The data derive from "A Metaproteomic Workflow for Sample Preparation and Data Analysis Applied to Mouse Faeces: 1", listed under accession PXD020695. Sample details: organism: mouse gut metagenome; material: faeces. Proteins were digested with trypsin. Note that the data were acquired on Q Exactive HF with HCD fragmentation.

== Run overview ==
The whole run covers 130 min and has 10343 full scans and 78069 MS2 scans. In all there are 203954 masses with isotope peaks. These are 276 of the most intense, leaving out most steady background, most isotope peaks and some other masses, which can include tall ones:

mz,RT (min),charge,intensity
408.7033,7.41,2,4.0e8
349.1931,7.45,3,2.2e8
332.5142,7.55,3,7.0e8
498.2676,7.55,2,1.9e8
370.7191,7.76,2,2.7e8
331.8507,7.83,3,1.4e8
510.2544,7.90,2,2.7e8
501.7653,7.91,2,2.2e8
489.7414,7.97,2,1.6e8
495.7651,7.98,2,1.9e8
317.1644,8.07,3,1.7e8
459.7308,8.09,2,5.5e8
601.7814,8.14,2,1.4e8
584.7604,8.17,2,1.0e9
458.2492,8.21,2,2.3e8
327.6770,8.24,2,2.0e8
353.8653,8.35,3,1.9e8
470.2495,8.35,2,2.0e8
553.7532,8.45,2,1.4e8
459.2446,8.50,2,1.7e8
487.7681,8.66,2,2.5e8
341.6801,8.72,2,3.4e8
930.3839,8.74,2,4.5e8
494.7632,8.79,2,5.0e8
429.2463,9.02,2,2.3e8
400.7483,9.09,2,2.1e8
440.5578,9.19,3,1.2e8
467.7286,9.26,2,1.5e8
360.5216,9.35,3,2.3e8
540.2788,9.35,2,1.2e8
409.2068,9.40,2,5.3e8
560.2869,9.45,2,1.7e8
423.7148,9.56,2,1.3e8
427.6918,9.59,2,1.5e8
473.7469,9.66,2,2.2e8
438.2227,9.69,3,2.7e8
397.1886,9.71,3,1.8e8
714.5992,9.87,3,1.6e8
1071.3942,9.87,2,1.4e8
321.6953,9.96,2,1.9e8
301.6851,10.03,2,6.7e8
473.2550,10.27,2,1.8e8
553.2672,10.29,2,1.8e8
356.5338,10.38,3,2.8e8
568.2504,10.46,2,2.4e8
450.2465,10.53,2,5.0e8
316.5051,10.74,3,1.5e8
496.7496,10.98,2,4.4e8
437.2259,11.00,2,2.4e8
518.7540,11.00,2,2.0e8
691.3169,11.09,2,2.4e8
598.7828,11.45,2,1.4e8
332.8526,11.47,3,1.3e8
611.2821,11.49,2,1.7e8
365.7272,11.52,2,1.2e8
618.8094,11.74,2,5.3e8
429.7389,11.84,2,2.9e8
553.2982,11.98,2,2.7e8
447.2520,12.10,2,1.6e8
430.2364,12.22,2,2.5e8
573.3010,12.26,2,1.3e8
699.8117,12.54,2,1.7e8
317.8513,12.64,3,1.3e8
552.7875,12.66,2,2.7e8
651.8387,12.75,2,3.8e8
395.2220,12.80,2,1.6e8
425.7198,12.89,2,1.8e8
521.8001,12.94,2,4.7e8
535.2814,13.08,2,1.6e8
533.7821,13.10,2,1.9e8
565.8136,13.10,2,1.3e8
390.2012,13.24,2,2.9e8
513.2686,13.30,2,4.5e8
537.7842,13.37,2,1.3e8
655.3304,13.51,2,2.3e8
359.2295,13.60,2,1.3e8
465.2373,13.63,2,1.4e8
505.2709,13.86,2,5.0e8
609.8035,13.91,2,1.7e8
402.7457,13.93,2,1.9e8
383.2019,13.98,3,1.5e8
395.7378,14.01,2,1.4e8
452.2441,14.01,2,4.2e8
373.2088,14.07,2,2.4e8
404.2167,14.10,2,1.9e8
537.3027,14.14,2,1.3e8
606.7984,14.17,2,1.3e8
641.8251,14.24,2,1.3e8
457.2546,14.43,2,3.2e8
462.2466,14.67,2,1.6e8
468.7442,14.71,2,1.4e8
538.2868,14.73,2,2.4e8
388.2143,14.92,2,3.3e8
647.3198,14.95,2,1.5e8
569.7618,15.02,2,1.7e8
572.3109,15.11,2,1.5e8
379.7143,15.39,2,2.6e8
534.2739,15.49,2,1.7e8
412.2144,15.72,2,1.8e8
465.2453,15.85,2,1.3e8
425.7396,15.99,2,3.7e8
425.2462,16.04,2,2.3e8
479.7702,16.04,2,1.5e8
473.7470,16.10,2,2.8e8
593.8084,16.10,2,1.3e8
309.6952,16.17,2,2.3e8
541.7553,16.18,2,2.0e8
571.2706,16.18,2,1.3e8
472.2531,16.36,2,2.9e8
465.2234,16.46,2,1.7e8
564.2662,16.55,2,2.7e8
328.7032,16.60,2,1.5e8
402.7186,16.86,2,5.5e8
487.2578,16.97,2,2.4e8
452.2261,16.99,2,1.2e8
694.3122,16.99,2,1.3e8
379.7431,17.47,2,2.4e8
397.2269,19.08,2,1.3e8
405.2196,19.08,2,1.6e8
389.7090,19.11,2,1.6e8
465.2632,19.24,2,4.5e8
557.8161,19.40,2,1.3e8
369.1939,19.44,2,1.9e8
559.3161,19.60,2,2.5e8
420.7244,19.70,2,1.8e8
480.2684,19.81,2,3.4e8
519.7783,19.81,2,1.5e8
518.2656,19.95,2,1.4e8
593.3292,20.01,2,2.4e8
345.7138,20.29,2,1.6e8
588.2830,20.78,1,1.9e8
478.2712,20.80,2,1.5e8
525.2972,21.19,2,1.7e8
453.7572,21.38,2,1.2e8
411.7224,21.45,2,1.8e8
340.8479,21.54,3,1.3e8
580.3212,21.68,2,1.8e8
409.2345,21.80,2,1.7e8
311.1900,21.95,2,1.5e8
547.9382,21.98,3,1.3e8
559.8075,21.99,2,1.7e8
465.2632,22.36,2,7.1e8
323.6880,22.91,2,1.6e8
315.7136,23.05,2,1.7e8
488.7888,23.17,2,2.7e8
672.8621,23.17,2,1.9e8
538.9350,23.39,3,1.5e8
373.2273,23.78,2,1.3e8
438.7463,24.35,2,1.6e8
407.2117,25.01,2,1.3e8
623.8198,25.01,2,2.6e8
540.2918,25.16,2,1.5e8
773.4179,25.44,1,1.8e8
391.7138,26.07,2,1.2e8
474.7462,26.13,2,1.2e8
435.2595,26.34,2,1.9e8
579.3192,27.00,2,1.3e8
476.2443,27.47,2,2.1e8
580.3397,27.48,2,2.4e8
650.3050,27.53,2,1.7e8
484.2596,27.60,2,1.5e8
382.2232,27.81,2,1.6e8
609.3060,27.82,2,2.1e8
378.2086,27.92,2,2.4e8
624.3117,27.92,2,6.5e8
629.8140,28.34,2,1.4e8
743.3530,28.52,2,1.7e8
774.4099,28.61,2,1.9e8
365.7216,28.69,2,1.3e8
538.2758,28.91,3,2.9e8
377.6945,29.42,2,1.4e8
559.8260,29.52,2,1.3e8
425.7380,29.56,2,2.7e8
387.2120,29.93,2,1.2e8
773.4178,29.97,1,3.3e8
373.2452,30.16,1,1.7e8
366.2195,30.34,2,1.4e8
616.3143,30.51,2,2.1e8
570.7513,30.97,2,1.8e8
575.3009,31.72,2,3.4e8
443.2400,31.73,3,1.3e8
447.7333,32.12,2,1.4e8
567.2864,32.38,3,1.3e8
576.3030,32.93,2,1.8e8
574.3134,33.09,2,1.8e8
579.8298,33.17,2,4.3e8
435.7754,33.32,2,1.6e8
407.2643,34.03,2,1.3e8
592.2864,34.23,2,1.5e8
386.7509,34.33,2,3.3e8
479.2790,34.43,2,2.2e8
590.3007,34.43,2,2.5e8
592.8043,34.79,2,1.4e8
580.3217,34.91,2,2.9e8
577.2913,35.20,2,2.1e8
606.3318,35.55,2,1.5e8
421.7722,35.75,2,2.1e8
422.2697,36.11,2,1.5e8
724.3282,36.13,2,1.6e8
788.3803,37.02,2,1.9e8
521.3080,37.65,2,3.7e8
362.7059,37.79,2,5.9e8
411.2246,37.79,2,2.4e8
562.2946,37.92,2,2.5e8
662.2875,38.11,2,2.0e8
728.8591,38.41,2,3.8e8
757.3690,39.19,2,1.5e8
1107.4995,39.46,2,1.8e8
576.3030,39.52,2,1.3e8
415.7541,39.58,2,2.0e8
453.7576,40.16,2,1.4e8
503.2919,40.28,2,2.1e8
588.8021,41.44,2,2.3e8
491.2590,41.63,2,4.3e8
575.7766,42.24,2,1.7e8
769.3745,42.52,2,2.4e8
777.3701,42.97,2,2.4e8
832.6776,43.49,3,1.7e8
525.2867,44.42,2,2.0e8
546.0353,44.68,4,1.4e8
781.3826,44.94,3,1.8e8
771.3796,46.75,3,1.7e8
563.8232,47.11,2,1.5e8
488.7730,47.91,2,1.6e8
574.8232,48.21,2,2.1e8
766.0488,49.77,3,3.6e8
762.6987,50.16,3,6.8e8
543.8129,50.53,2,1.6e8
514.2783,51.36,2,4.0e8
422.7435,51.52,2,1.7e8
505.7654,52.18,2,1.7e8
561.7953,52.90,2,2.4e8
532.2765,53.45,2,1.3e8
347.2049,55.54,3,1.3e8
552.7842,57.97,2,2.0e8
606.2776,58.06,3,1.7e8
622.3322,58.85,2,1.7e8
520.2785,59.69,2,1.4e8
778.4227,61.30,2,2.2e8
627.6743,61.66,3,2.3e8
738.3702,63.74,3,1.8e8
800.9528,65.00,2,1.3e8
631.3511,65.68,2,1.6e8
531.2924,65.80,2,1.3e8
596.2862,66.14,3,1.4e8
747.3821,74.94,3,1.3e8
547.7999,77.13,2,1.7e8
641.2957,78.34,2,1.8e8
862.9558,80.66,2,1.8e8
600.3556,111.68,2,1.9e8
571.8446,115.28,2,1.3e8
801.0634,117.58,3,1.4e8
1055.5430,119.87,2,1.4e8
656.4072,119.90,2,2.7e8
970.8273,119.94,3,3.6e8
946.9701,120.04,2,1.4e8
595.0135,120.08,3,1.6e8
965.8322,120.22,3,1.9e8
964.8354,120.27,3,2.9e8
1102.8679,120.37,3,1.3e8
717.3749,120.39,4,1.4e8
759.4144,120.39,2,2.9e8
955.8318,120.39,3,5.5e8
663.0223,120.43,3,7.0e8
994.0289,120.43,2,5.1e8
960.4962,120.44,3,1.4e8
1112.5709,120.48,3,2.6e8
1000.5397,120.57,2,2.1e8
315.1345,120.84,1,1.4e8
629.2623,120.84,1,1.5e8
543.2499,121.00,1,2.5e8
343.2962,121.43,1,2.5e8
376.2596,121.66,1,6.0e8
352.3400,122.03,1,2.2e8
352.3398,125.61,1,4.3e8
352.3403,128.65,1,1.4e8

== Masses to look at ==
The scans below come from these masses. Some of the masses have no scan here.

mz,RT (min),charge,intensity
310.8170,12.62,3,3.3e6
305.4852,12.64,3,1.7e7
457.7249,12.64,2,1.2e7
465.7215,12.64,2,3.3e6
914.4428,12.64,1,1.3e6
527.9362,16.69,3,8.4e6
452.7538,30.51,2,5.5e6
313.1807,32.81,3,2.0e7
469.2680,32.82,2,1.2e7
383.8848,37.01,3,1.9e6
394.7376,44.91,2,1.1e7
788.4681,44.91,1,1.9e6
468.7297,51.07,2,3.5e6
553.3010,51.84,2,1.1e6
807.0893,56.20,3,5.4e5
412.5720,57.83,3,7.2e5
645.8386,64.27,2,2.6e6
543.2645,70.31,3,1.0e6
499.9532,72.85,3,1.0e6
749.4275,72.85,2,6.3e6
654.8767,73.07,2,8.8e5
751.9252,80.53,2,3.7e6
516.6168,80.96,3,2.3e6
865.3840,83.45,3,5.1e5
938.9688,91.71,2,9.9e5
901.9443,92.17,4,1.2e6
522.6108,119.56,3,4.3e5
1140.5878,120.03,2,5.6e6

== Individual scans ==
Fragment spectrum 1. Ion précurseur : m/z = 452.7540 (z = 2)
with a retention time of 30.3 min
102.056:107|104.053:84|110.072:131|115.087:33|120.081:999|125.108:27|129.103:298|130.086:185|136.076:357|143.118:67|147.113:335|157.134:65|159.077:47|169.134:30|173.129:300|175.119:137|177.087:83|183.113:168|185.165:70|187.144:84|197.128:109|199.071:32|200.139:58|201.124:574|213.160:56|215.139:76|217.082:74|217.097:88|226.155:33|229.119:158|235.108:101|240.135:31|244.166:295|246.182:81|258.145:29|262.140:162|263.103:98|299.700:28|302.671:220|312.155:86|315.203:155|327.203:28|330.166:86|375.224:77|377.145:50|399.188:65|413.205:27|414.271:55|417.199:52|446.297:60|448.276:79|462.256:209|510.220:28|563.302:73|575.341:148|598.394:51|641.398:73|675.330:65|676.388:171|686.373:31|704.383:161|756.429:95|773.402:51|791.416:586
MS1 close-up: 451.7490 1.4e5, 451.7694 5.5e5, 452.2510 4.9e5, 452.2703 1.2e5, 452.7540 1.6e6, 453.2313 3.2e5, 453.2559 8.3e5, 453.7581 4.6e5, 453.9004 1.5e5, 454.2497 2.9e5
Interpreted peaks:
y1 +K: 147.113
y2 +P: 244.166
y3 +A: 315.203
y4 +V: 414.271
y6 +NL: 641.398
y7 +D: 756.429
b2 +FD: 263.103
b3 +N: 377.145
y1-H2O: 129.103
y1-NH3: 130.086
y2-H2O: 226.155
a2: 235.108
int(NLV): 327.203
imm F: 120.081
Match: FDNLVAPK at M+1
How sure: 98%
Probably mixed in: LSEISLDK, charge 2, m/z 452.75; its peaks: b2 201.124, y2 262.140, b3 330.166, y3 375.224, y4 462.256, y5 575.341, y6 704.383, y7 791.416

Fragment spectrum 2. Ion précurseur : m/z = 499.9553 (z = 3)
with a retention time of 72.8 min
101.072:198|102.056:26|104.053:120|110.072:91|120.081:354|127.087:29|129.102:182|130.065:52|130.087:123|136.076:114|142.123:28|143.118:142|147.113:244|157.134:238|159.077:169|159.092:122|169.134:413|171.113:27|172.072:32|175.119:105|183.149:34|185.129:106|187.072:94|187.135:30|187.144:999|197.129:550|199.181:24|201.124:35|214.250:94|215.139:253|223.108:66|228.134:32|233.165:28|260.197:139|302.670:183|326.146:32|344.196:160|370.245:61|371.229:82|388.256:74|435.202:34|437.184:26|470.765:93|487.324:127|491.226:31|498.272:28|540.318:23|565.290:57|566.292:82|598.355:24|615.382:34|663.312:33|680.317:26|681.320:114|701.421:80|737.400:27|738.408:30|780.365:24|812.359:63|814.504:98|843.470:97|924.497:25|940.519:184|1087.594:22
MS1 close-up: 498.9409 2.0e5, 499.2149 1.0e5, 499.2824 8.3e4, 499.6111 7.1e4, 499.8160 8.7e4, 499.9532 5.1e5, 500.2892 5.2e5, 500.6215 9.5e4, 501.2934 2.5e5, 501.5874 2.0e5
Interpreted peaks:
y1 +K: 147.113
y2 +I: 260.197
y3 +Q: 388.256
y4 +V: 487.324
y5 +Q: 615.382
y8 +GGN: 843.470
y9 +P: 940.519
y9++: 470.765
y10 +F: 1087.594
b2 +TL: 215.139
y1-H2O: 129.102
y1-NH3: 130.087
y3-H2O: 370.245
y3-NH3: 371.229
y5-NH3: 598.355
b2-H2O: 197.129
b5-H2O: 540.318
a2: 187.144
int(GN): 172.072
int(QV): 228.134
int(PGGN): 326.146
int(PVF): 344.196
int(PVFPG): 498.272
imm Q: 101.072
imm F: 120.081
Match: TLPVFPGGNQVQIK
How sure: 99%

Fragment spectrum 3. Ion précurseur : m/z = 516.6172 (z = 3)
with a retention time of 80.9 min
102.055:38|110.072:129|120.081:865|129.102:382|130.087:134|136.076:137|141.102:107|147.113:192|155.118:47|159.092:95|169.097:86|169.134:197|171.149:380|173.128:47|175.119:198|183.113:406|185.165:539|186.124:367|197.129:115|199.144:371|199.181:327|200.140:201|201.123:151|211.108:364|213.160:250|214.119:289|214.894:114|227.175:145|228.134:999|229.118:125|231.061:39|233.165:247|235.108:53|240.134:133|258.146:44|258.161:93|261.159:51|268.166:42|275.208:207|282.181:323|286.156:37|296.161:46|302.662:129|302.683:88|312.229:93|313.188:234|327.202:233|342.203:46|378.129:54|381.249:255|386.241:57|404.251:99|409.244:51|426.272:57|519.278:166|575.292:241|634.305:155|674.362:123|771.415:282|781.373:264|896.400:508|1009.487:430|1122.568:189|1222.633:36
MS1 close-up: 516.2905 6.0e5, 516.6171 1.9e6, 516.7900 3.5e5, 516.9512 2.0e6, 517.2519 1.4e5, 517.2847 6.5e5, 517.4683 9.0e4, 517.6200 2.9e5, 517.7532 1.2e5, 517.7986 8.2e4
Interpreted peaks:
y1 +K: 147.113
y2 +K: 275.208
y3 +E: 404.251
y4 +D: 519.278
y5 +D: 634.305
y6 +F: 781.373
y7 +D: 896.400
y8 +L: 1009.487
y9 +I: 1122.568
b2 +LN: 228.134
b3 +V: 327.202
b4 +V: 426.272
y1-H2O: 129.102
y1-NH3: 130.087
y3-H2O: 386.241
b2-NH3: 211.108
b4-NH3: 409.244
a2: 200.140
int(VV-CO): 171.149
int(VI-CO): 185.165
int(NV-CO): 186.124
int(VV): 199.144
int(IL-CO): 199.181
int(LD-CO): 201.123
int(VI): 213.160
int(NV): 214.119
int(IL): 227.175
int(LD): 229.118
int(DD): 231.061
int(EK-H2O): 240.134
int(EK): 258.146
int(VVI): 312.229
int(NVV): 313.188
int(ILD): 342.203
int(DFD): 378.129
imm E: 102.055
imm F: 120.081
Match: LNVVILDFDDEKK
How sure: 99%

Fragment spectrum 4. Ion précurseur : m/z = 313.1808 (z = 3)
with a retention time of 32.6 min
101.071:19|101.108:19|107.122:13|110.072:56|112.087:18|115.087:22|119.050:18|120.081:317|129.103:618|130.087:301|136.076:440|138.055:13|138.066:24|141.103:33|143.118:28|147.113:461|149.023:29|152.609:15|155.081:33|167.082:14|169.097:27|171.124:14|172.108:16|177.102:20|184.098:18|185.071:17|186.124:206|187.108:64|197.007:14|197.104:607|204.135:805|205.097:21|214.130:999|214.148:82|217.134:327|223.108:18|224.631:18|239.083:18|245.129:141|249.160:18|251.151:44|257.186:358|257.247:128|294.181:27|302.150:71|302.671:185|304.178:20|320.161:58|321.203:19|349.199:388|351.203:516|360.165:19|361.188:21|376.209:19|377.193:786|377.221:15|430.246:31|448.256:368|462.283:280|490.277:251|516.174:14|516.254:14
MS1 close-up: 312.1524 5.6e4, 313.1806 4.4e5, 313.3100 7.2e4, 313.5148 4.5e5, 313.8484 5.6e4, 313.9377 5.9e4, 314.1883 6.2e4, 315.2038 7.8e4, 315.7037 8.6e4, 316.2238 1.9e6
Interpreted peaks:
y1 +K: 147.113
y2 +G: 204.135
y3 +F: 351.203
y4 +P: 448.256
y4++: 224.631
b2 +GR: 214.130
b3 +Y: 377.193
b4 +L: 490.277
y1-H2O: 129.103
y1-NH3: 130.087
y2-H2O: 186.124
y2-NH3: 187.108
y4-H2O: 430.246
b2-NH3: 197.104
b3-NH3: 360.165
a3: 349.199
a4: 462.283
int(FG-CO): 177.102
int(FG): 205.097
int(PF-CO): 217.134
int(PF): 245.129
int(PFG): 302.150
imm K: 101.108
imm R-NH3: 112.087
imm F: 120.081
imm Y: 136.076
Match: GRYLPFGK
How sure: 99%

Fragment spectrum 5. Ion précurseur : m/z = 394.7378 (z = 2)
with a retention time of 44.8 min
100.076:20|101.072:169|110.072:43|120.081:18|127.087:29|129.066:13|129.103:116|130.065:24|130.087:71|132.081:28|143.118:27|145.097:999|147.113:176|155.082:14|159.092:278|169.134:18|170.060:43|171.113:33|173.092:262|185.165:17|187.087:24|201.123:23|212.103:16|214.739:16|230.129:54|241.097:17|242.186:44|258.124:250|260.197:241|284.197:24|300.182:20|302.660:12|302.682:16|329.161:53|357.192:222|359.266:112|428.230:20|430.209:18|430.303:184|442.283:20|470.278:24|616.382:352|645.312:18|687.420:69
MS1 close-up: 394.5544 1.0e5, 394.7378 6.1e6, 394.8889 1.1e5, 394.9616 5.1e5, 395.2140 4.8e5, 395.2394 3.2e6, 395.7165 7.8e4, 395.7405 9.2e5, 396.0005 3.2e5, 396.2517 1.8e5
Interpreted peaks:
y1 +K: 147.113
y2 +L: 260.197
y3 +V: 359.266
y4 +A: 430.303
y5 +W: 616.382
y6 +A: 687.420
b2 +TA: 173.092
b4 +WA: 430.209
y1-H2O: 129.103
y1-NH3: 130.087
y2-H2O: 242.186
y5-NH3++: 300.182
b2-H2O: 155.082
a2: 145.097
int(AV-CO): 143.118
int(AV): 171.113
int(AW-CO): 230.129
int(AW): 258.124
int(AVL): 284.197
int(AWA): 329.161
int(WAV): 357.192
int(AWAV): 428.230
int(WAVL): 470.278
imm W: 159.092
Match: TAWAVLK
How sure: 99%

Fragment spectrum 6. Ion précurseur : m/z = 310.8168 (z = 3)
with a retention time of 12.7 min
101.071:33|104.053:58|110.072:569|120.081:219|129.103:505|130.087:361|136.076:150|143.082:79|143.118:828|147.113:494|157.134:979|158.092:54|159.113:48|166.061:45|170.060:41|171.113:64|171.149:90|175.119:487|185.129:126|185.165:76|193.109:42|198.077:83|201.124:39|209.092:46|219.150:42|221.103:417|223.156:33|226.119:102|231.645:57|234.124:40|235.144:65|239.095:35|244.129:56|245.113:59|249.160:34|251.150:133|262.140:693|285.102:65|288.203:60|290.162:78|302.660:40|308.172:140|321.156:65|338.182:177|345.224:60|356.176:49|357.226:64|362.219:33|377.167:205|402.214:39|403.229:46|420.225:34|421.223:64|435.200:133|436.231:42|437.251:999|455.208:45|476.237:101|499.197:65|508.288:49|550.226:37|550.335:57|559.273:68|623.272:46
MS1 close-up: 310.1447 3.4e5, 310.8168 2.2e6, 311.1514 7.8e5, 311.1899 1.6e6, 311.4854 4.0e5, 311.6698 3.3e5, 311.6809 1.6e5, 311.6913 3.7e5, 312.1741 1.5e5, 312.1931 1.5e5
Interpreted peaks:
y1 +K: 147.113
y2 +D: 262.140
y3 +D: 377.167
y4 +V: 476.237
y5 +M[Oxidation]: 623.272
b2 +LG: 171.113
b3 +H: 308.172
b4 +M[Oxidation]: 455.208
y1-H2O: 129.103
y1-NH3: 130.087
y2-H2O: 244.129
y2-NH3: 245.113
y5-CH4SO: 559.273
b3-H2O: 290.162
a2: 143.118
int(HM[Oxidation]VD): 499.197
imm M: 104.053
imm H: 110.072
Match: LGHM[Oxidation]VDDK
How sure: 99%

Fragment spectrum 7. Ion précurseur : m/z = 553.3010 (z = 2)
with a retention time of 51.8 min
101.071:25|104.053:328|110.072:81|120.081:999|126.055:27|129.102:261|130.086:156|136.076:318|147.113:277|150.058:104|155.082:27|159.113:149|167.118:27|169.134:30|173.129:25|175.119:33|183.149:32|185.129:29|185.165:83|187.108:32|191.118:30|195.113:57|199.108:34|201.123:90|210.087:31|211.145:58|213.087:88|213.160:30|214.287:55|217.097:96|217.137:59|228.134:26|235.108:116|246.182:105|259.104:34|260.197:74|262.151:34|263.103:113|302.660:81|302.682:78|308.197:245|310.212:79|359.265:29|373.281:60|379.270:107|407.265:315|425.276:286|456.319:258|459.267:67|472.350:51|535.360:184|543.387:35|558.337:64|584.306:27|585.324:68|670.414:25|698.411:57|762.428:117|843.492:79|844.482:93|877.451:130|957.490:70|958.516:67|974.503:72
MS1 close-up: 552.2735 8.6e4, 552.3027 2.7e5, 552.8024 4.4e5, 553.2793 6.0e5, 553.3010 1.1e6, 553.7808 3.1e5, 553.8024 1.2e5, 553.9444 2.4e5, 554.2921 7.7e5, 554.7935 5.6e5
Interpreted peaks:
y1 +K: 147.113
y2 +I: 260.197
y3 +L: 373.281
y4 +V: 472.350
y5 +A: 543.387
y8 +DNA: 843.492
y9 +D: 958.516
b2 +FD: 263.103
y1-H2O: 129.102
y1-NH3: 130.086
a2: 235.108
imm F: 120.081
Match: FDDNAAVLIK
How sure: 99%

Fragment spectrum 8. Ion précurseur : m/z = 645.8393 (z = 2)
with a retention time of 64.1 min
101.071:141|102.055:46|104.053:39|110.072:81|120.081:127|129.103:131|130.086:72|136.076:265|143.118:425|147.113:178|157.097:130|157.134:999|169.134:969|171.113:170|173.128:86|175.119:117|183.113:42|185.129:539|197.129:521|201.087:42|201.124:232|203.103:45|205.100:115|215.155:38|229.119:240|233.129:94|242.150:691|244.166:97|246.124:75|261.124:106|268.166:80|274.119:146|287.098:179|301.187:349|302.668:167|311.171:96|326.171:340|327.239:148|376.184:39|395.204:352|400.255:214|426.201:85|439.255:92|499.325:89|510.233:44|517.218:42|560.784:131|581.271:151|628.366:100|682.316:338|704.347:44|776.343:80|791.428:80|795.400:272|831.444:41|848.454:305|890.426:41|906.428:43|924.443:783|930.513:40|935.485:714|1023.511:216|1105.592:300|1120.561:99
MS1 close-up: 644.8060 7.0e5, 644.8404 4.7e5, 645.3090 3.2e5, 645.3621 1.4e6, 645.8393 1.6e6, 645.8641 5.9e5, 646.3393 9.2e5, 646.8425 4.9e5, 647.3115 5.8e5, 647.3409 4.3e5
Interpreted peaks:
y1 +R: 175.119
y3 +GY: 395.204
y4 +D: 510.233
y5 +A: 581.271
y6 +T: 682.316
y7 +L: 795.400
y8 +E: 924.443
y9 +V: 1023.511
y10 +P: 1120.561
y10++: 560.784
b2 +GL: 171.113
b3 +P: 268.166
y8-H2O: 906.428
b10-H2O: 935.485
a2: 143.118
int(PVE): 326.171
int(LPVE): 439.255
imm E: 102.055
imm Y: 136.076
Match: GLPVELTADGYR
How sure: 99%

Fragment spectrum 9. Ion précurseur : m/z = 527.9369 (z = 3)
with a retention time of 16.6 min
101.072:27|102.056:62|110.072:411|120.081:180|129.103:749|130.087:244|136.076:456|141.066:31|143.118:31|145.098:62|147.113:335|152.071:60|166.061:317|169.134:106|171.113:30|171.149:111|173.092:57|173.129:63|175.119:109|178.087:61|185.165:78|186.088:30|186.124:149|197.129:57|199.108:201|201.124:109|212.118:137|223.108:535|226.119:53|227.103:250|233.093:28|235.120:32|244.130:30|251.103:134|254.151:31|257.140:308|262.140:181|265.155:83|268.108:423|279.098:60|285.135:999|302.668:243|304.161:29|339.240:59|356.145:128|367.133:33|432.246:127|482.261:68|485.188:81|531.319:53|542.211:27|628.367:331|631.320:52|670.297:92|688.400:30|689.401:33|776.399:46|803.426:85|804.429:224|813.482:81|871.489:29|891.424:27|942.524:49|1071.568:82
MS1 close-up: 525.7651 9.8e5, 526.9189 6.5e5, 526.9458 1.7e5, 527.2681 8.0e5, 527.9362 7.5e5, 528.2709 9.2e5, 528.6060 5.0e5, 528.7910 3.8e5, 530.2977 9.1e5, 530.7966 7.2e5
Interpreted peaks:
y1 +K: 147.113
y2 +D: 262.140
y4 +GI: 432.246
y5 +V: 531.319
y6 +P: 628.367
y8 +GK: 813.482
y9 +E: 942.524
y10 +E: 1071.568
b2 +FH: 285.135
y1-H2O: 129.103
y1-NH3: 130.087
y2-H2O: 244.130
a2: 257.140
int(PVG): 254.151
int(PEE): 356.145
int(PVGID): 482.261
int(PEEE): 485.188
int(PEEEG): 542.211
imm E: 102.056
imm H: 110.072
imm F: 120.081
Match: FHPEEEGKPVGIDK
How sure: 99%

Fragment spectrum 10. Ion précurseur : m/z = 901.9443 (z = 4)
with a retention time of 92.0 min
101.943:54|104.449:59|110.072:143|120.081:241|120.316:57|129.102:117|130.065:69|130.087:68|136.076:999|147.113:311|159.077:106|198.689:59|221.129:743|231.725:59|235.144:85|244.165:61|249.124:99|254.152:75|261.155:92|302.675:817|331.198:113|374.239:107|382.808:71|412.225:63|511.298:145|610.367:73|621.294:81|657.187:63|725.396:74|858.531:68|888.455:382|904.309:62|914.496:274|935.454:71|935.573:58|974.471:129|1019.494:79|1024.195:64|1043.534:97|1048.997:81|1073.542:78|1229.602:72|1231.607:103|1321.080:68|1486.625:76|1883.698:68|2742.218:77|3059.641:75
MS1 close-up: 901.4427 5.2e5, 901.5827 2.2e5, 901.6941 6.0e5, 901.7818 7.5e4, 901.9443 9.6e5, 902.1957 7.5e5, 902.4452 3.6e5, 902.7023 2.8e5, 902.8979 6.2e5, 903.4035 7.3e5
Interpreted peaks:
y1 +K: 147.113
y2 +N: 261.155
y3 +L: 374.239
y4 +H: 511.298
y5 +V: 610.367
y6 +D: 725.396
y7 +Y: 888.455
y8 +M: 1019.494
y16++: 935.454
b2 +TF: 249.124
b8: 974.471
b9 +V: 1073.542
b11 +TG: 1231.607
y1-H2O: 129.102
y1-NH3: 130.087
a2: 221.129
int(TG): 159.077
imm H: 110.072
imm F: 120.081
imm Y: 136.076
Match: TFPNHYTIVTGLYPESHGIIDNNMYDVHLNK at M+2
How sure: 75%
Lower-ranked matches: TFPNHYTIVTGLYPESHGIIDN[Deamidated]NMYDVHLNK at M+1, 10%; TFPNHYTIVTGLYPESHGIIDNN[Deamidated]MYDVHLNK at M+1, 5%

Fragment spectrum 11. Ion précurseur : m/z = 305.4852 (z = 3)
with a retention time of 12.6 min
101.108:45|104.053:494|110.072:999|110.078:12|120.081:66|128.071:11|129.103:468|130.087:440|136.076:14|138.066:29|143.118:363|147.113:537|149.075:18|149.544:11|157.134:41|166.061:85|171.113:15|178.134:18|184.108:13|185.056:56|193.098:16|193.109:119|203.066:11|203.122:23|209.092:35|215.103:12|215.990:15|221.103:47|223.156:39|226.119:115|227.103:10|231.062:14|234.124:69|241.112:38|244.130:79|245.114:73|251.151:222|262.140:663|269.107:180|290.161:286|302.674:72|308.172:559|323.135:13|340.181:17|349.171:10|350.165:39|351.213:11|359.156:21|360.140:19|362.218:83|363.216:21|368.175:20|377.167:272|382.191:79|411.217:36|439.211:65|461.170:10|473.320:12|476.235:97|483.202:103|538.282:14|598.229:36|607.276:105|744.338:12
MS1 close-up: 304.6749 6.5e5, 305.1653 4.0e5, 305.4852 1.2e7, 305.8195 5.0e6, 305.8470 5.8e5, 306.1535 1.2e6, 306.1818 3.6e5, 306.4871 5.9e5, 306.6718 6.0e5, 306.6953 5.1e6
Against scan 6, this peptide measures about 15.99 Da lighter. Recurring here: scan 6's b2, b3, y1, y2, y3 and y4. Shifted by that mass: scan 6's b4 to 439.211, y5 to 607.276.
Interpreted peaks:
y1 +K: 147.113
y2 +D: 262.140
y3 +D: 377.167
y4 +V: 476.235
y5 +M: 607.276
y6 +H: 744.338
b2 +LG: 171.113
b3 +H: 308.172
b4 +M: 439.211
b5 +V: 538.282
y1-H2O: 129.103
y1-NH3: 130.087
y2-H2O: 244.130
y2-NH3: 245.114
y3-H2O: 359.156
y3-NH3: 360.140
b3-H2O: 290.161
a2: 143.118
a4: 411.217
int(DD-CO): 203.066
int(VD): 215.103
int(DD): 231.062
int(HM-CO): 241.112
int(HM): 269.107
int(HMV): 368.175
int(MVDD): 461.170
int(HMVD): 483.202
imm K: 101.108
imm M: 104.053
imm H: 110.072
Match: LGHMVDDK
How sure: 99%

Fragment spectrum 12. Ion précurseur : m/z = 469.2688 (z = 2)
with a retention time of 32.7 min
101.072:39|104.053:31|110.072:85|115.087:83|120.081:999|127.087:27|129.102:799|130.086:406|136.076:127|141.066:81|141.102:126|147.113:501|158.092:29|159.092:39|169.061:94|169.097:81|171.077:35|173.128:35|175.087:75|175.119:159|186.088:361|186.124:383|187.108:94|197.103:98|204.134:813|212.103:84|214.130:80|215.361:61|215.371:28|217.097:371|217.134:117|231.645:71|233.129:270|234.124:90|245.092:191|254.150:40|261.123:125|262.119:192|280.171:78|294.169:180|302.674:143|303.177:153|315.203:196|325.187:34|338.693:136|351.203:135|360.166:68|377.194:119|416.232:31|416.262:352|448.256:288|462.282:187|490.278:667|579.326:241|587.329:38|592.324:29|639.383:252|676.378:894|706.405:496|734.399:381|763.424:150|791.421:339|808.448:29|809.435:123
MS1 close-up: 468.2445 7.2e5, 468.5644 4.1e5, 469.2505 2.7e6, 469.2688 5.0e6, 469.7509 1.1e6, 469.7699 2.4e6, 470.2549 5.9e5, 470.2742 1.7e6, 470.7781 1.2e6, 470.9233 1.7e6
The same neutral mass as scan 4, at another charge and at about the same time. The peaks in common include scan 4's b2, b3, b4, y1, y2, y3 and y4.
Interpreted peaks:
y1 +K: 147.113
y2 +G: 204.134
y3 +F: 351.203
y4 +P: 448.256
b2 +GR: 214.130
b3 +Y: 377.194
b4 +L: 490.278
b5 +P: 587.329
b5++: 294.169
b6 +F: 734.399
b7 +G: 791.421
y1-H2O: 129.102
y1-NH3: 130.086
y2-H2O: 186.124
y2-NH3: 187.108
b2-NH3: 197.103
b3-NH3: 360.166
a4: 462.282
a6: 706.405
a7: 763.424
imm F: 120.081
imm Y: 136.076
Match: GRYLPFGK
How sure: 99%

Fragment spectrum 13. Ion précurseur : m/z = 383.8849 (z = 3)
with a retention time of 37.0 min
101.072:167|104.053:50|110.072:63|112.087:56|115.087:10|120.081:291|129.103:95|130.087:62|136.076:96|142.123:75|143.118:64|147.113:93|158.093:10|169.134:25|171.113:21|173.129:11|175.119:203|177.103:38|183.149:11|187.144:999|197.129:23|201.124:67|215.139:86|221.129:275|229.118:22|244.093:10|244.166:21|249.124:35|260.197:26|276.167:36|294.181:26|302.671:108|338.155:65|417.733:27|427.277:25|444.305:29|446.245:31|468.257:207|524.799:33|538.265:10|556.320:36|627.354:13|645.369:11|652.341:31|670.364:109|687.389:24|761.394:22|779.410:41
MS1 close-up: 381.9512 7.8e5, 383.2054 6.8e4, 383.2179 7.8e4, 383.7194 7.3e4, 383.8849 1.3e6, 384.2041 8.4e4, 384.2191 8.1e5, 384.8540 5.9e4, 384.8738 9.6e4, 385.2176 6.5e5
Interpreted peaks:
y1 +R: 175.119
y3 +LR: 444.305
y5 +NE: 687.389
y6++ +F: 417.733
y7++ +T: 468.257
y8++ +I: 524.799
b2 +TI: 215.139
y1-NH3: 158.093
y3-NH3: 427.277
y4-NH3: 556.320
y5-NH3: 670.364
b2-H2O: 197.129
a2: 187.144
int(TF-CO): 221.129
int(NE): 244.093
int(TF): 249.124
imm R-NH3: 112.087
imm F: 120.081
Match: TITFNELRR
How sure: 99%

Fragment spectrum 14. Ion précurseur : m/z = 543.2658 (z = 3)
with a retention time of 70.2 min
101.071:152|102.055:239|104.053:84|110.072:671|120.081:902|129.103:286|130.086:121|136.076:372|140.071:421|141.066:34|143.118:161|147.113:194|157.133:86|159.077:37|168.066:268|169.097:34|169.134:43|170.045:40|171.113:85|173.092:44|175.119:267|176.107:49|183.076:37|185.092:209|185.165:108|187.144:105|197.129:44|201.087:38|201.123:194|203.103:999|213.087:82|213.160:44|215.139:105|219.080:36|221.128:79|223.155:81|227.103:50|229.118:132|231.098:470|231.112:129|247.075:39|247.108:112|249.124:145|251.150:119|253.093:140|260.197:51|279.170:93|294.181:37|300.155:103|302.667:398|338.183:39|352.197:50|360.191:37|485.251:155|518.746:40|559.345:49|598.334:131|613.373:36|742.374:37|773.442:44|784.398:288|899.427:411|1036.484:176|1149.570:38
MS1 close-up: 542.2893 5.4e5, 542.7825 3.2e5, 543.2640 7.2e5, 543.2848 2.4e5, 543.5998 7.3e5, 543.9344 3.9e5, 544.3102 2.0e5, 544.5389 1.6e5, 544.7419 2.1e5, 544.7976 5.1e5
Interpreted peaks:
y1 +R: 175.119
y2 +Y: 338.183
y3 +F: 485.251
y4 +I: 598.334
y6 +GE: 784.398
y7 +D: 899.427
y8 +H: 1036.484
y8++: 518.746
y9 +L: 1149.570
b2 +TE: 231.098
b2-H2O: 213.087
a2: 203.103
int(TL-CO): 187.144
int(TL-H2O): 197.129
int(TL): 215.139
int(FT-CO): 221.128
int(LH-CO): 223.155
int(FT-H2O): 231.112
int(FT): 249.124
int(LH): 251.150
int(HD): 253.093
int(GEI): 300.155
int(TLH): 352.197
imm E: 102.055
imm H: 110.072
imm F: 120.081
imm Y: 136.076
Match: TEFTLHDGEIFYR
How sure: 99%

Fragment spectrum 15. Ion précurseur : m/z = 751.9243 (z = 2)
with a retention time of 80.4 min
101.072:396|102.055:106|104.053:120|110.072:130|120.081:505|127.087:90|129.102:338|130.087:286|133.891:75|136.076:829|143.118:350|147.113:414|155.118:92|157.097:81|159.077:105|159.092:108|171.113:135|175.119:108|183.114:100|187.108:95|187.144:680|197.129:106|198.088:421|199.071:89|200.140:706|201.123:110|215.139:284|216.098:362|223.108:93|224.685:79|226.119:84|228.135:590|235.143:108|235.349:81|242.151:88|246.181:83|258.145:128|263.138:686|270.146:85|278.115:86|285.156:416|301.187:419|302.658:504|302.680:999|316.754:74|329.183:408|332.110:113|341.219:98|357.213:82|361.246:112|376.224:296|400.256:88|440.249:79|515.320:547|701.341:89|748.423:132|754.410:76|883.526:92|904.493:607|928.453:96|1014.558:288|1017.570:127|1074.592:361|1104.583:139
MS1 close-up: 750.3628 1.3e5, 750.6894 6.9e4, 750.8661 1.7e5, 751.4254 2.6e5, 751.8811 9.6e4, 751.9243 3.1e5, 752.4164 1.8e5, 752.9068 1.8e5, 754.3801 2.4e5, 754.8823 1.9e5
Interpreted peaks:
y1 +K: 147.113
y2 +V: 246.181
y5 +PTA: 515.320
y10: 904.493
y11 +L: 1017.570
y12 +G: 1074.592
b2 +AS: 159.077
b3 +G: 216.098
b4 +L: 329.183
y1-H2O: 129.102
y1-NH3: 130.087
y4-H2O: 400.256
b3-H2O: 198.088
a4: 301.187
int(GLG): 228.135
int(SGL): 258.145
int(PTA): 270.146
int(GLGG): 285.156
int(SGLV): 357.213
imm F: 120.081
Match: ASGLVGLGGAGFPTAVK at M+1
How sure: 99%

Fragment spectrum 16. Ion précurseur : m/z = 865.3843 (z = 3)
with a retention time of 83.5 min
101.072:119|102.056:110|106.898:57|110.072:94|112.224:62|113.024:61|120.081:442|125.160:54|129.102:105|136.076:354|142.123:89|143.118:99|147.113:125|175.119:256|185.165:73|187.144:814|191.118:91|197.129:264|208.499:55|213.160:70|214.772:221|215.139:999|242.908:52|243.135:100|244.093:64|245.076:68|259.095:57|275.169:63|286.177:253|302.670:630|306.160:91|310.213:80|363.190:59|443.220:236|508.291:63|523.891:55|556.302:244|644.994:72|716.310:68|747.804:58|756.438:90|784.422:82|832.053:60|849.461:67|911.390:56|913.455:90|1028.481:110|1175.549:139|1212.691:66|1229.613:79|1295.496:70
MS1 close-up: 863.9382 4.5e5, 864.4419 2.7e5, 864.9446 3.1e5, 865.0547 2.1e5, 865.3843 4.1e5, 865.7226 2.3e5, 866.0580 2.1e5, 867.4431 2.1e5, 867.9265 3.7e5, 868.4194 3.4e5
Interpreted peaks:
y1 +R: 175.119
y2 +M: 306.160
y3 +H: 443.220
y4 +L: 556.302
y6 +EV: 784.422
y7 +E: 913.455
y8 +D: 1028.481
y9 +F: 1175.549
y15++: 911.390
b2 +IT: 215.139
b2-H2O: 197.129
b3-H2O: 310.213
a2: 187.144
int(VL-CO): 185.165
int(VL): 213.160
int(LE): 243.135
int(N[Deamidated]E): 245.076
int(EE): 259.095
imm E: 102.056
imm H: 110.072
imm F: 120.081
Match: ITLESNDTDGN[Deamidated]EEFDEEVLHMR
How sure: 50%
Lower-ranked matches: ITLESNDTDGNEEFDEEVLHMR at M+1, 30%; ITLESN[Deamidated]DTDGNEEFDEEVLHMR, 5%

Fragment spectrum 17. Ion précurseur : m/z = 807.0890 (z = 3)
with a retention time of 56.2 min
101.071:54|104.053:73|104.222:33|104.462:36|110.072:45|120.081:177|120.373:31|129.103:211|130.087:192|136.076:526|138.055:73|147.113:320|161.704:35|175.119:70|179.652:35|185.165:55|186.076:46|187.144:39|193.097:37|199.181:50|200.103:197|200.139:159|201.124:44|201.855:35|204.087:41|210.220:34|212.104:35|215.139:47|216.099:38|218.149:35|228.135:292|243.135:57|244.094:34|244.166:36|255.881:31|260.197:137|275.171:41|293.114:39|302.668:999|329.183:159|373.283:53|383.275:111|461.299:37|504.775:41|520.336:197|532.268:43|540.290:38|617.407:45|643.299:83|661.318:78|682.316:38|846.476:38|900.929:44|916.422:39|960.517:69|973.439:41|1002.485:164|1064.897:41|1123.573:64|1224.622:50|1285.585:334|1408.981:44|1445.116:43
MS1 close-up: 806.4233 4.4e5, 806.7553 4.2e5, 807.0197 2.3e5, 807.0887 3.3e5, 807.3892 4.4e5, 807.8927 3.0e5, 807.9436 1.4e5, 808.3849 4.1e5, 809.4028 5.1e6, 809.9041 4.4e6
Interpreted peaks:
y1 +K: 147.113
y2 +I: 260.197
y3 +L: 373.283
y3++: 187.144
y5 +IM: 617.407
y7 +ND: 846.476
y8 +N: 960.517
y9 +Y: 1123.573
y10 +T: 1224.622
b3 +IIR: 383.275
b4 +H: 520.336
b8++: 504.775
b9++ +A: 540.290
b15++: 900.929
y1-H2O: 129.103
y1-NH3: 130.087
y11-NH3++: 661.318
a2: 199.181
imm M: 104.053
imm H: 110.072
imm Y: 136.076
Match: IIRHPNYNANTYNNDIMLIK at M+2
How sure: 95%

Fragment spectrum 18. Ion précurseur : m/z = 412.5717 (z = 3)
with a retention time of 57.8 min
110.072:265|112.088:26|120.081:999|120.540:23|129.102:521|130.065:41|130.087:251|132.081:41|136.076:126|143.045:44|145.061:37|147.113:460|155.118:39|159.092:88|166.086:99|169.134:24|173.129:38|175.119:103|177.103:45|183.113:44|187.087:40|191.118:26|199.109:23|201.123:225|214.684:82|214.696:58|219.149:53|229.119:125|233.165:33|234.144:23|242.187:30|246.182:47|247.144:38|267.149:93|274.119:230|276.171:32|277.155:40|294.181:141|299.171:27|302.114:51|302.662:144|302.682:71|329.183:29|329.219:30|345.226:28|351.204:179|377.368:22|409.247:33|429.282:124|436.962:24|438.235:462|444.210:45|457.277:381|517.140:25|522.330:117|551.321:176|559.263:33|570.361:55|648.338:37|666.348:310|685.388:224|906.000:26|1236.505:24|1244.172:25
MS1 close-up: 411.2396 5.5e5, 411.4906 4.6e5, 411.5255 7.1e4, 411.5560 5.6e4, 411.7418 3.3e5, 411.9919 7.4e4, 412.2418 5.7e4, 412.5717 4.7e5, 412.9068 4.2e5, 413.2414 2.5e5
Interpreted peaks:
y1 +K: 147.113
y2 +F: 294.181
y3 +G: 351.204
y4 +S: 438.235
y5 +L: 551.321
y6 +D: 666.348
b2 +KL: 242.187
b3 +S: 329.219
b5 +GA: 457.277
b6 +L: 570.361
b7 +D: 685.388
y1-H2O: 129.102
y1-NH3: 130.087
y2-H2O: 276.171
y2-NH3: 277.155
y6-H2O: 648.338
a5: 429.282
int(SG): 145.061
int(LS-CO): 173.129
int(LS-H2O): 183.113
int(LS): 201.123
int(LD): 229.119
int(LSGA): 329.183
imm F: 120.081
Match: KLSGALDLSGFK
How sure: 99%

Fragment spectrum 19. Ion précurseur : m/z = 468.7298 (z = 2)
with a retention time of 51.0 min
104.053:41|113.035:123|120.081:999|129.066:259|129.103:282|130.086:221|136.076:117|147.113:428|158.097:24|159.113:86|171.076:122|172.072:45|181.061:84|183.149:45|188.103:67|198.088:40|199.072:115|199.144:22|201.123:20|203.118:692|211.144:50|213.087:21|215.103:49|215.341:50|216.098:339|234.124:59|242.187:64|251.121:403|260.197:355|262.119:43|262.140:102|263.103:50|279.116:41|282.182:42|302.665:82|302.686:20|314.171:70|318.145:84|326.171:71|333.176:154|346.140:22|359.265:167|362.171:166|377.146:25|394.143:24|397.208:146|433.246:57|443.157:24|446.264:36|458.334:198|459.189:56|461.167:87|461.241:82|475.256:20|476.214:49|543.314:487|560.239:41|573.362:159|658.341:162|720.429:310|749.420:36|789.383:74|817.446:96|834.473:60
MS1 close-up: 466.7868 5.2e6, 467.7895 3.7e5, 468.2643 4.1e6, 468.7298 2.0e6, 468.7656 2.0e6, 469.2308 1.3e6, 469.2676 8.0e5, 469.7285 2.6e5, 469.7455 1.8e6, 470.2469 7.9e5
Interpreted peaks:
y1 +K: 147.113
y2 +D: 262.140
y3 +A: 333.176
y4 +L: 446.264
y5 +P: 543.314
y6 +D: 658.341
y7 +M: 789.383
b2 +FM: 279.116
b3 +D: 394.143
y1-H2O: 129.103
y1-NH3: 130.086
a2: 251.121
int(PLA): 282.182
int(DPL): 326.171
int(DPLA): 397.208
imm M: 104.053
imm F: 120.081
Match: FMDPLADK
How sure: 99%

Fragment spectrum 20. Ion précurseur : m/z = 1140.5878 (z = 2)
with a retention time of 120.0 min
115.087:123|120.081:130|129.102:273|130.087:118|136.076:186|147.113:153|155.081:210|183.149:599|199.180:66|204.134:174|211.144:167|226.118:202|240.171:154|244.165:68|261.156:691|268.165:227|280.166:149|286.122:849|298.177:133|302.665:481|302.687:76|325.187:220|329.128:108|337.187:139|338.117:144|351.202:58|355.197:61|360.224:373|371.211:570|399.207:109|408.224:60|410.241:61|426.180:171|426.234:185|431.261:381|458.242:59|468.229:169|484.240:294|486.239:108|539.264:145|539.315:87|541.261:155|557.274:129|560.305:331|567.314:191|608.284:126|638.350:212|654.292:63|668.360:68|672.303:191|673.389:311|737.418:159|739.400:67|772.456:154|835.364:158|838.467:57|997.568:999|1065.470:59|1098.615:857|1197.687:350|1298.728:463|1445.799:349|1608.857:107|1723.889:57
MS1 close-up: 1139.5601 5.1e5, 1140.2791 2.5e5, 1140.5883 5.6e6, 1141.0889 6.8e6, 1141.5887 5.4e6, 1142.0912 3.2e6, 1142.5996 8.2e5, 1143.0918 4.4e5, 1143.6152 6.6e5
Interpreted peaks:
y1 +K: 147.113
y2 +G: 204.134
y3 +G: 261.156
y4 +V: 360.224
y5 +A: 431.261
y6 +E: 560.305
y7 +L: 673.389
y8 +V: 772.456
y10 +PQ: 997.568
y11 +T: 1098.615
y12 +V: 1197.687
y13 +T: 1298.728
y14 +F: 1445.799
y15 +Y: 1608.857
y16 +D: 1723.889
b3 +MGP: 286.122
b4 +L: 399.207
b5 +S: 486.239
b6 +A: 557.274
b7 +D: 672.303
b8 +Y: 835.364
y1-H2O: 129.102
y1-NH3: 130.087
b5-H2O: 468.229
b6-H2O: 539.264
b7-H2O: 654.292
b10-H2O: 1065.470
a4: 371.211
a5: 458.242
int(GP): 155.081
int(PL-CO): 183.149
int(PL): 211.144
int(PQ): 226.118
int(GPL): 268.165
int(PLS-H2O): 280.166
int(PLS): 298.177
int(PQV): 325.187
int(GPLS): 355.197
int(VTPQ): 426.234
int(PLSAD): 484.240
int(PQVLE): 567.314
int(PQVLEA): 638.350
imm F: 120.081
imm Y: 136.076
Match: MGPLSADYFTVTPQVLEAVGGK
How sure: 99%

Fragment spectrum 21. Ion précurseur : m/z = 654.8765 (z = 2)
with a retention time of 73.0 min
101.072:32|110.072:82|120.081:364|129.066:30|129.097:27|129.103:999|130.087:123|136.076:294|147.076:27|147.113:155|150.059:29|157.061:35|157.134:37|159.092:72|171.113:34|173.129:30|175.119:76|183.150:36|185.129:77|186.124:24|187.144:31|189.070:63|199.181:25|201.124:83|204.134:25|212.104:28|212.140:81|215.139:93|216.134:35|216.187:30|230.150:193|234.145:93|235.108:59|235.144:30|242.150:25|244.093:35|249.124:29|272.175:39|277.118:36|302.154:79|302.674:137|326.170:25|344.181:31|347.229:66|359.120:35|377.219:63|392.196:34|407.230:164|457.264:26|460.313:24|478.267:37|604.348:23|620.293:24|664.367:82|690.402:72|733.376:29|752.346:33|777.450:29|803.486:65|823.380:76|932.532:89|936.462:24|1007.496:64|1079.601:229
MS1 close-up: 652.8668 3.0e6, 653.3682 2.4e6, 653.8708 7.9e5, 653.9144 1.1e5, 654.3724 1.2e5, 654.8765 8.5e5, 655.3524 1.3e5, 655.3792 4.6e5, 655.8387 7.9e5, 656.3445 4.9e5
Interpreted peaks:
y1 +K: 147.113
y2 +S: 234.145
y3 +L: 347.229
y4 +I: 460.313
y8: 932.532
y9 +F: 1079.601
b2 +KT: 230.150
b3 +F: 377.219
y1-H2O: 129.103
y1-NH3: 130.087
y2-H2O: 216.134
b2-H2O: 212.140
int(ISE[Methyl]-H2O): 326.170
int(ISE[Methyl]): 344.181
imm F: 120.081
Match: KTFISE[Methyl]EILSK
How sure: 45%
Lower-ranked matches: KTFISEE[Methyl]ILSK, 45%

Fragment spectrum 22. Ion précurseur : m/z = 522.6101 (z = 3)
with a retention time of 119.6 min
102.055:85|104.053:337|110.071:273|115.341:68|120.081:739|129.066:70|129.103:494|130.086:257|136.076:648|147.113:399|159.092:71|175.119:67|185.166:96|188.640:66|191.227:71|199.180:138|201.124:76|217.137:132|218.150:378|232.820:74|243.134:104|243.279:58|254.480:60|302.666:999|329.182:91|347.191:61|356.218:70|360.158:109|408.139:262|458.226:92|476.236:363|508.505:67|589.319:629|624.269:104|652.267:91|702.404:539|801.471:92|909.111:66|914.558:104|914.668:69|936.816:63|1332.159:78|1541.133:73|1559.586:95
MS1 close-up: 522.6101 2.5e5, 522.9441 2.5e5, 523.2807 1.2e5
Interpreted peaks:
y1 +K: 147.113
y2 +A: 218.150
y3 +E: 347.191
y4 +E: 476.236
y5 +L: 589.319
y6 +L: 702.404
y7 +V: 801.471
y8 +L: 914.558
b3 +MLD: 360.158
b5 +EY: 652.267
y1-H2O: 129.103
y1-NH3: 130.086
y2-NH3: 201.124
y3-H2O: 329.182
y4-H2O: 458.226
a2: 217.137
a5: 624.269
int(LE): 243.134
int(LLE): 356.218
int(DEY): 408.139
imm E: 102.055
imm M: 104.053
imm Y: 136.076
Match: MLDEYLVLLEEAK
How sure: 99%

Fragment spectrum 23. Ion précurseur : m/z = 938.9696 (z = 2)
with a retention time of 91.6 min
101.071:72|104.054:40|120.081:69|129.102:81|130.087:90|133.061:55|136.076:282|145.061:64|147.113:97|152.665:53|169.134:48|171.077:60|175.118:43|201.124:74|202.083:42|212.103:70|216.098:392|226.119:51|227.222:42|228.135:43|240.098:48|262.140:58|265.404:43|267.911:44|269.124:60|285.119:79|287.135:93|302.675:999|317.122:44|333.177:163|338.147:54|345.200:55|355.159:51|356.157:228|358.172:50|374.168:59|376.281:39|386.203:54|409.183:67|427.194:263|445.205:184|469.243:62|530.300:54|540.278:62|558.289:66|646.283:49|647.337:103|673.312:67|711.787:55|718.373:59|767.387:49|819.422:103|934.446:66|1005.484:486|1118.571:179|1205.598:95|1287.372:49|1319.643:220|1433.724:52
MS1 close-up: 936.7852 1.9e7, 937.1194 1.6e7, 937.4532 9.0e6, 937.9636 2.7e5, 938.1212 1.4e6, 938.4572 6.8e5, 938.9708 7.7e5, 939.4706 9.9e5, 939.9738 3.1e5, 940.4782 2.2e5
Interpreted peaks:
y1 +K: 147.113
y2 +D: 262.140
y3 +A: 333.177
y6 +SNL: 647.337
y7 +A: 718.373
y8 +T: 819.422
y9 +D: 934.446
y10 +A: 1005.484
y11 +I: 1118.571
y12 +S: 1205.598
y13 +N: 1319.643
b2 +SG: 145.061
b3 +A: 216.098
b4 +A: 287.135
b5 +S: 374.168
b6 +A: 445.205
b7 +L: 558.289
y1-H2O: 129.102
y1-NH3: 130.087
b4-H2O: 269.124
b5-H2O: 356.157
b6-H2O: 427.194
b7-H2O: 540.278
int(SI): 201.124
int(NS): 202.083
int(LN): 228.135
int(SALN): 386.203
Match: SGAASALNSIADTASNLADK
How sure: 99%

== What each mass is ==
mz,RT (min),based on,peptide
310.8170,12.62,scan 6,LGHM[Oxidation]VDDK
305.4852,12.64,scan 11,LGHMVDDK
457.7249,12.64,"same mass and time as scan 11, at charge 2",LGHMVDDK
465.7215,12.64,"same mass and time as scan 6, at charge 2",LGHM[Oxidation]VDDK
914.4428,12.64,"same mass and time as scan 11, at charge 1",LGHMVDDK
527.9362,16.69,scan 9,FHPEEEGKPVGIDK
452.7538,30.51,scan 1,FDNLVAPK at M+1
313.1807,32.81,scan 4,GRYLPFGK
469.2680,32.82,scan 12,GRYLPFGK
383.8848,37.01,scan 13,TITFNELRR
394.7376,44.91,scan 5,TAWAVLK
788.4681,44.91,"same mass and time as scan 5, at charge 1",TAWAVLK
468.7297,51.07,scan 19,FMDPLADK
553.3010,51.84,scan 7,FDDNAAVLIK
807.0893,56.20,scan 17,IIRHPNYNANTYNNDIMLIK at M+2
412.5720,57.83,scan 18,KLSGALDLSGFK
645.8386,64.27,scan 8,GLPVELTADGYR
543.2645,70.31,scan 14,TEFTLHDGEIFYR
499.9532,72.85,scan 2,TLPVFPGGNQVQIK
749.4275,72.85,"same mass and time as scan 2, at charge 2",TLPVFPGGNQVQIK
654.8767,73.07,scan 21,KTFISE[Methyl]EILSK (site uncertain)
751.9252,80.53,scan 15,ASGLVGLGGAGFPTAVK at M+1
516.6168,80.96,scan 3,LNVVILDFDDEKK
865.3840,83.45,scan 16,ITLESNDTDGN[Deamidated]EEFDEEVLHMR (uncertain)
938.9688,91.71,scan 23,SGAASALNSIADTASNLADK
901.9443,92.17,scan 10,TFPNHYTIVTGLYPESHGIIDNNMYDVHLNK at M+2 (uncertain)
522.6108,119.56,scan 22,MLDEYLVLLEEAK
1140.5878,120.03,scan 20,MGPLSADYFTVTPQVLEAVGGK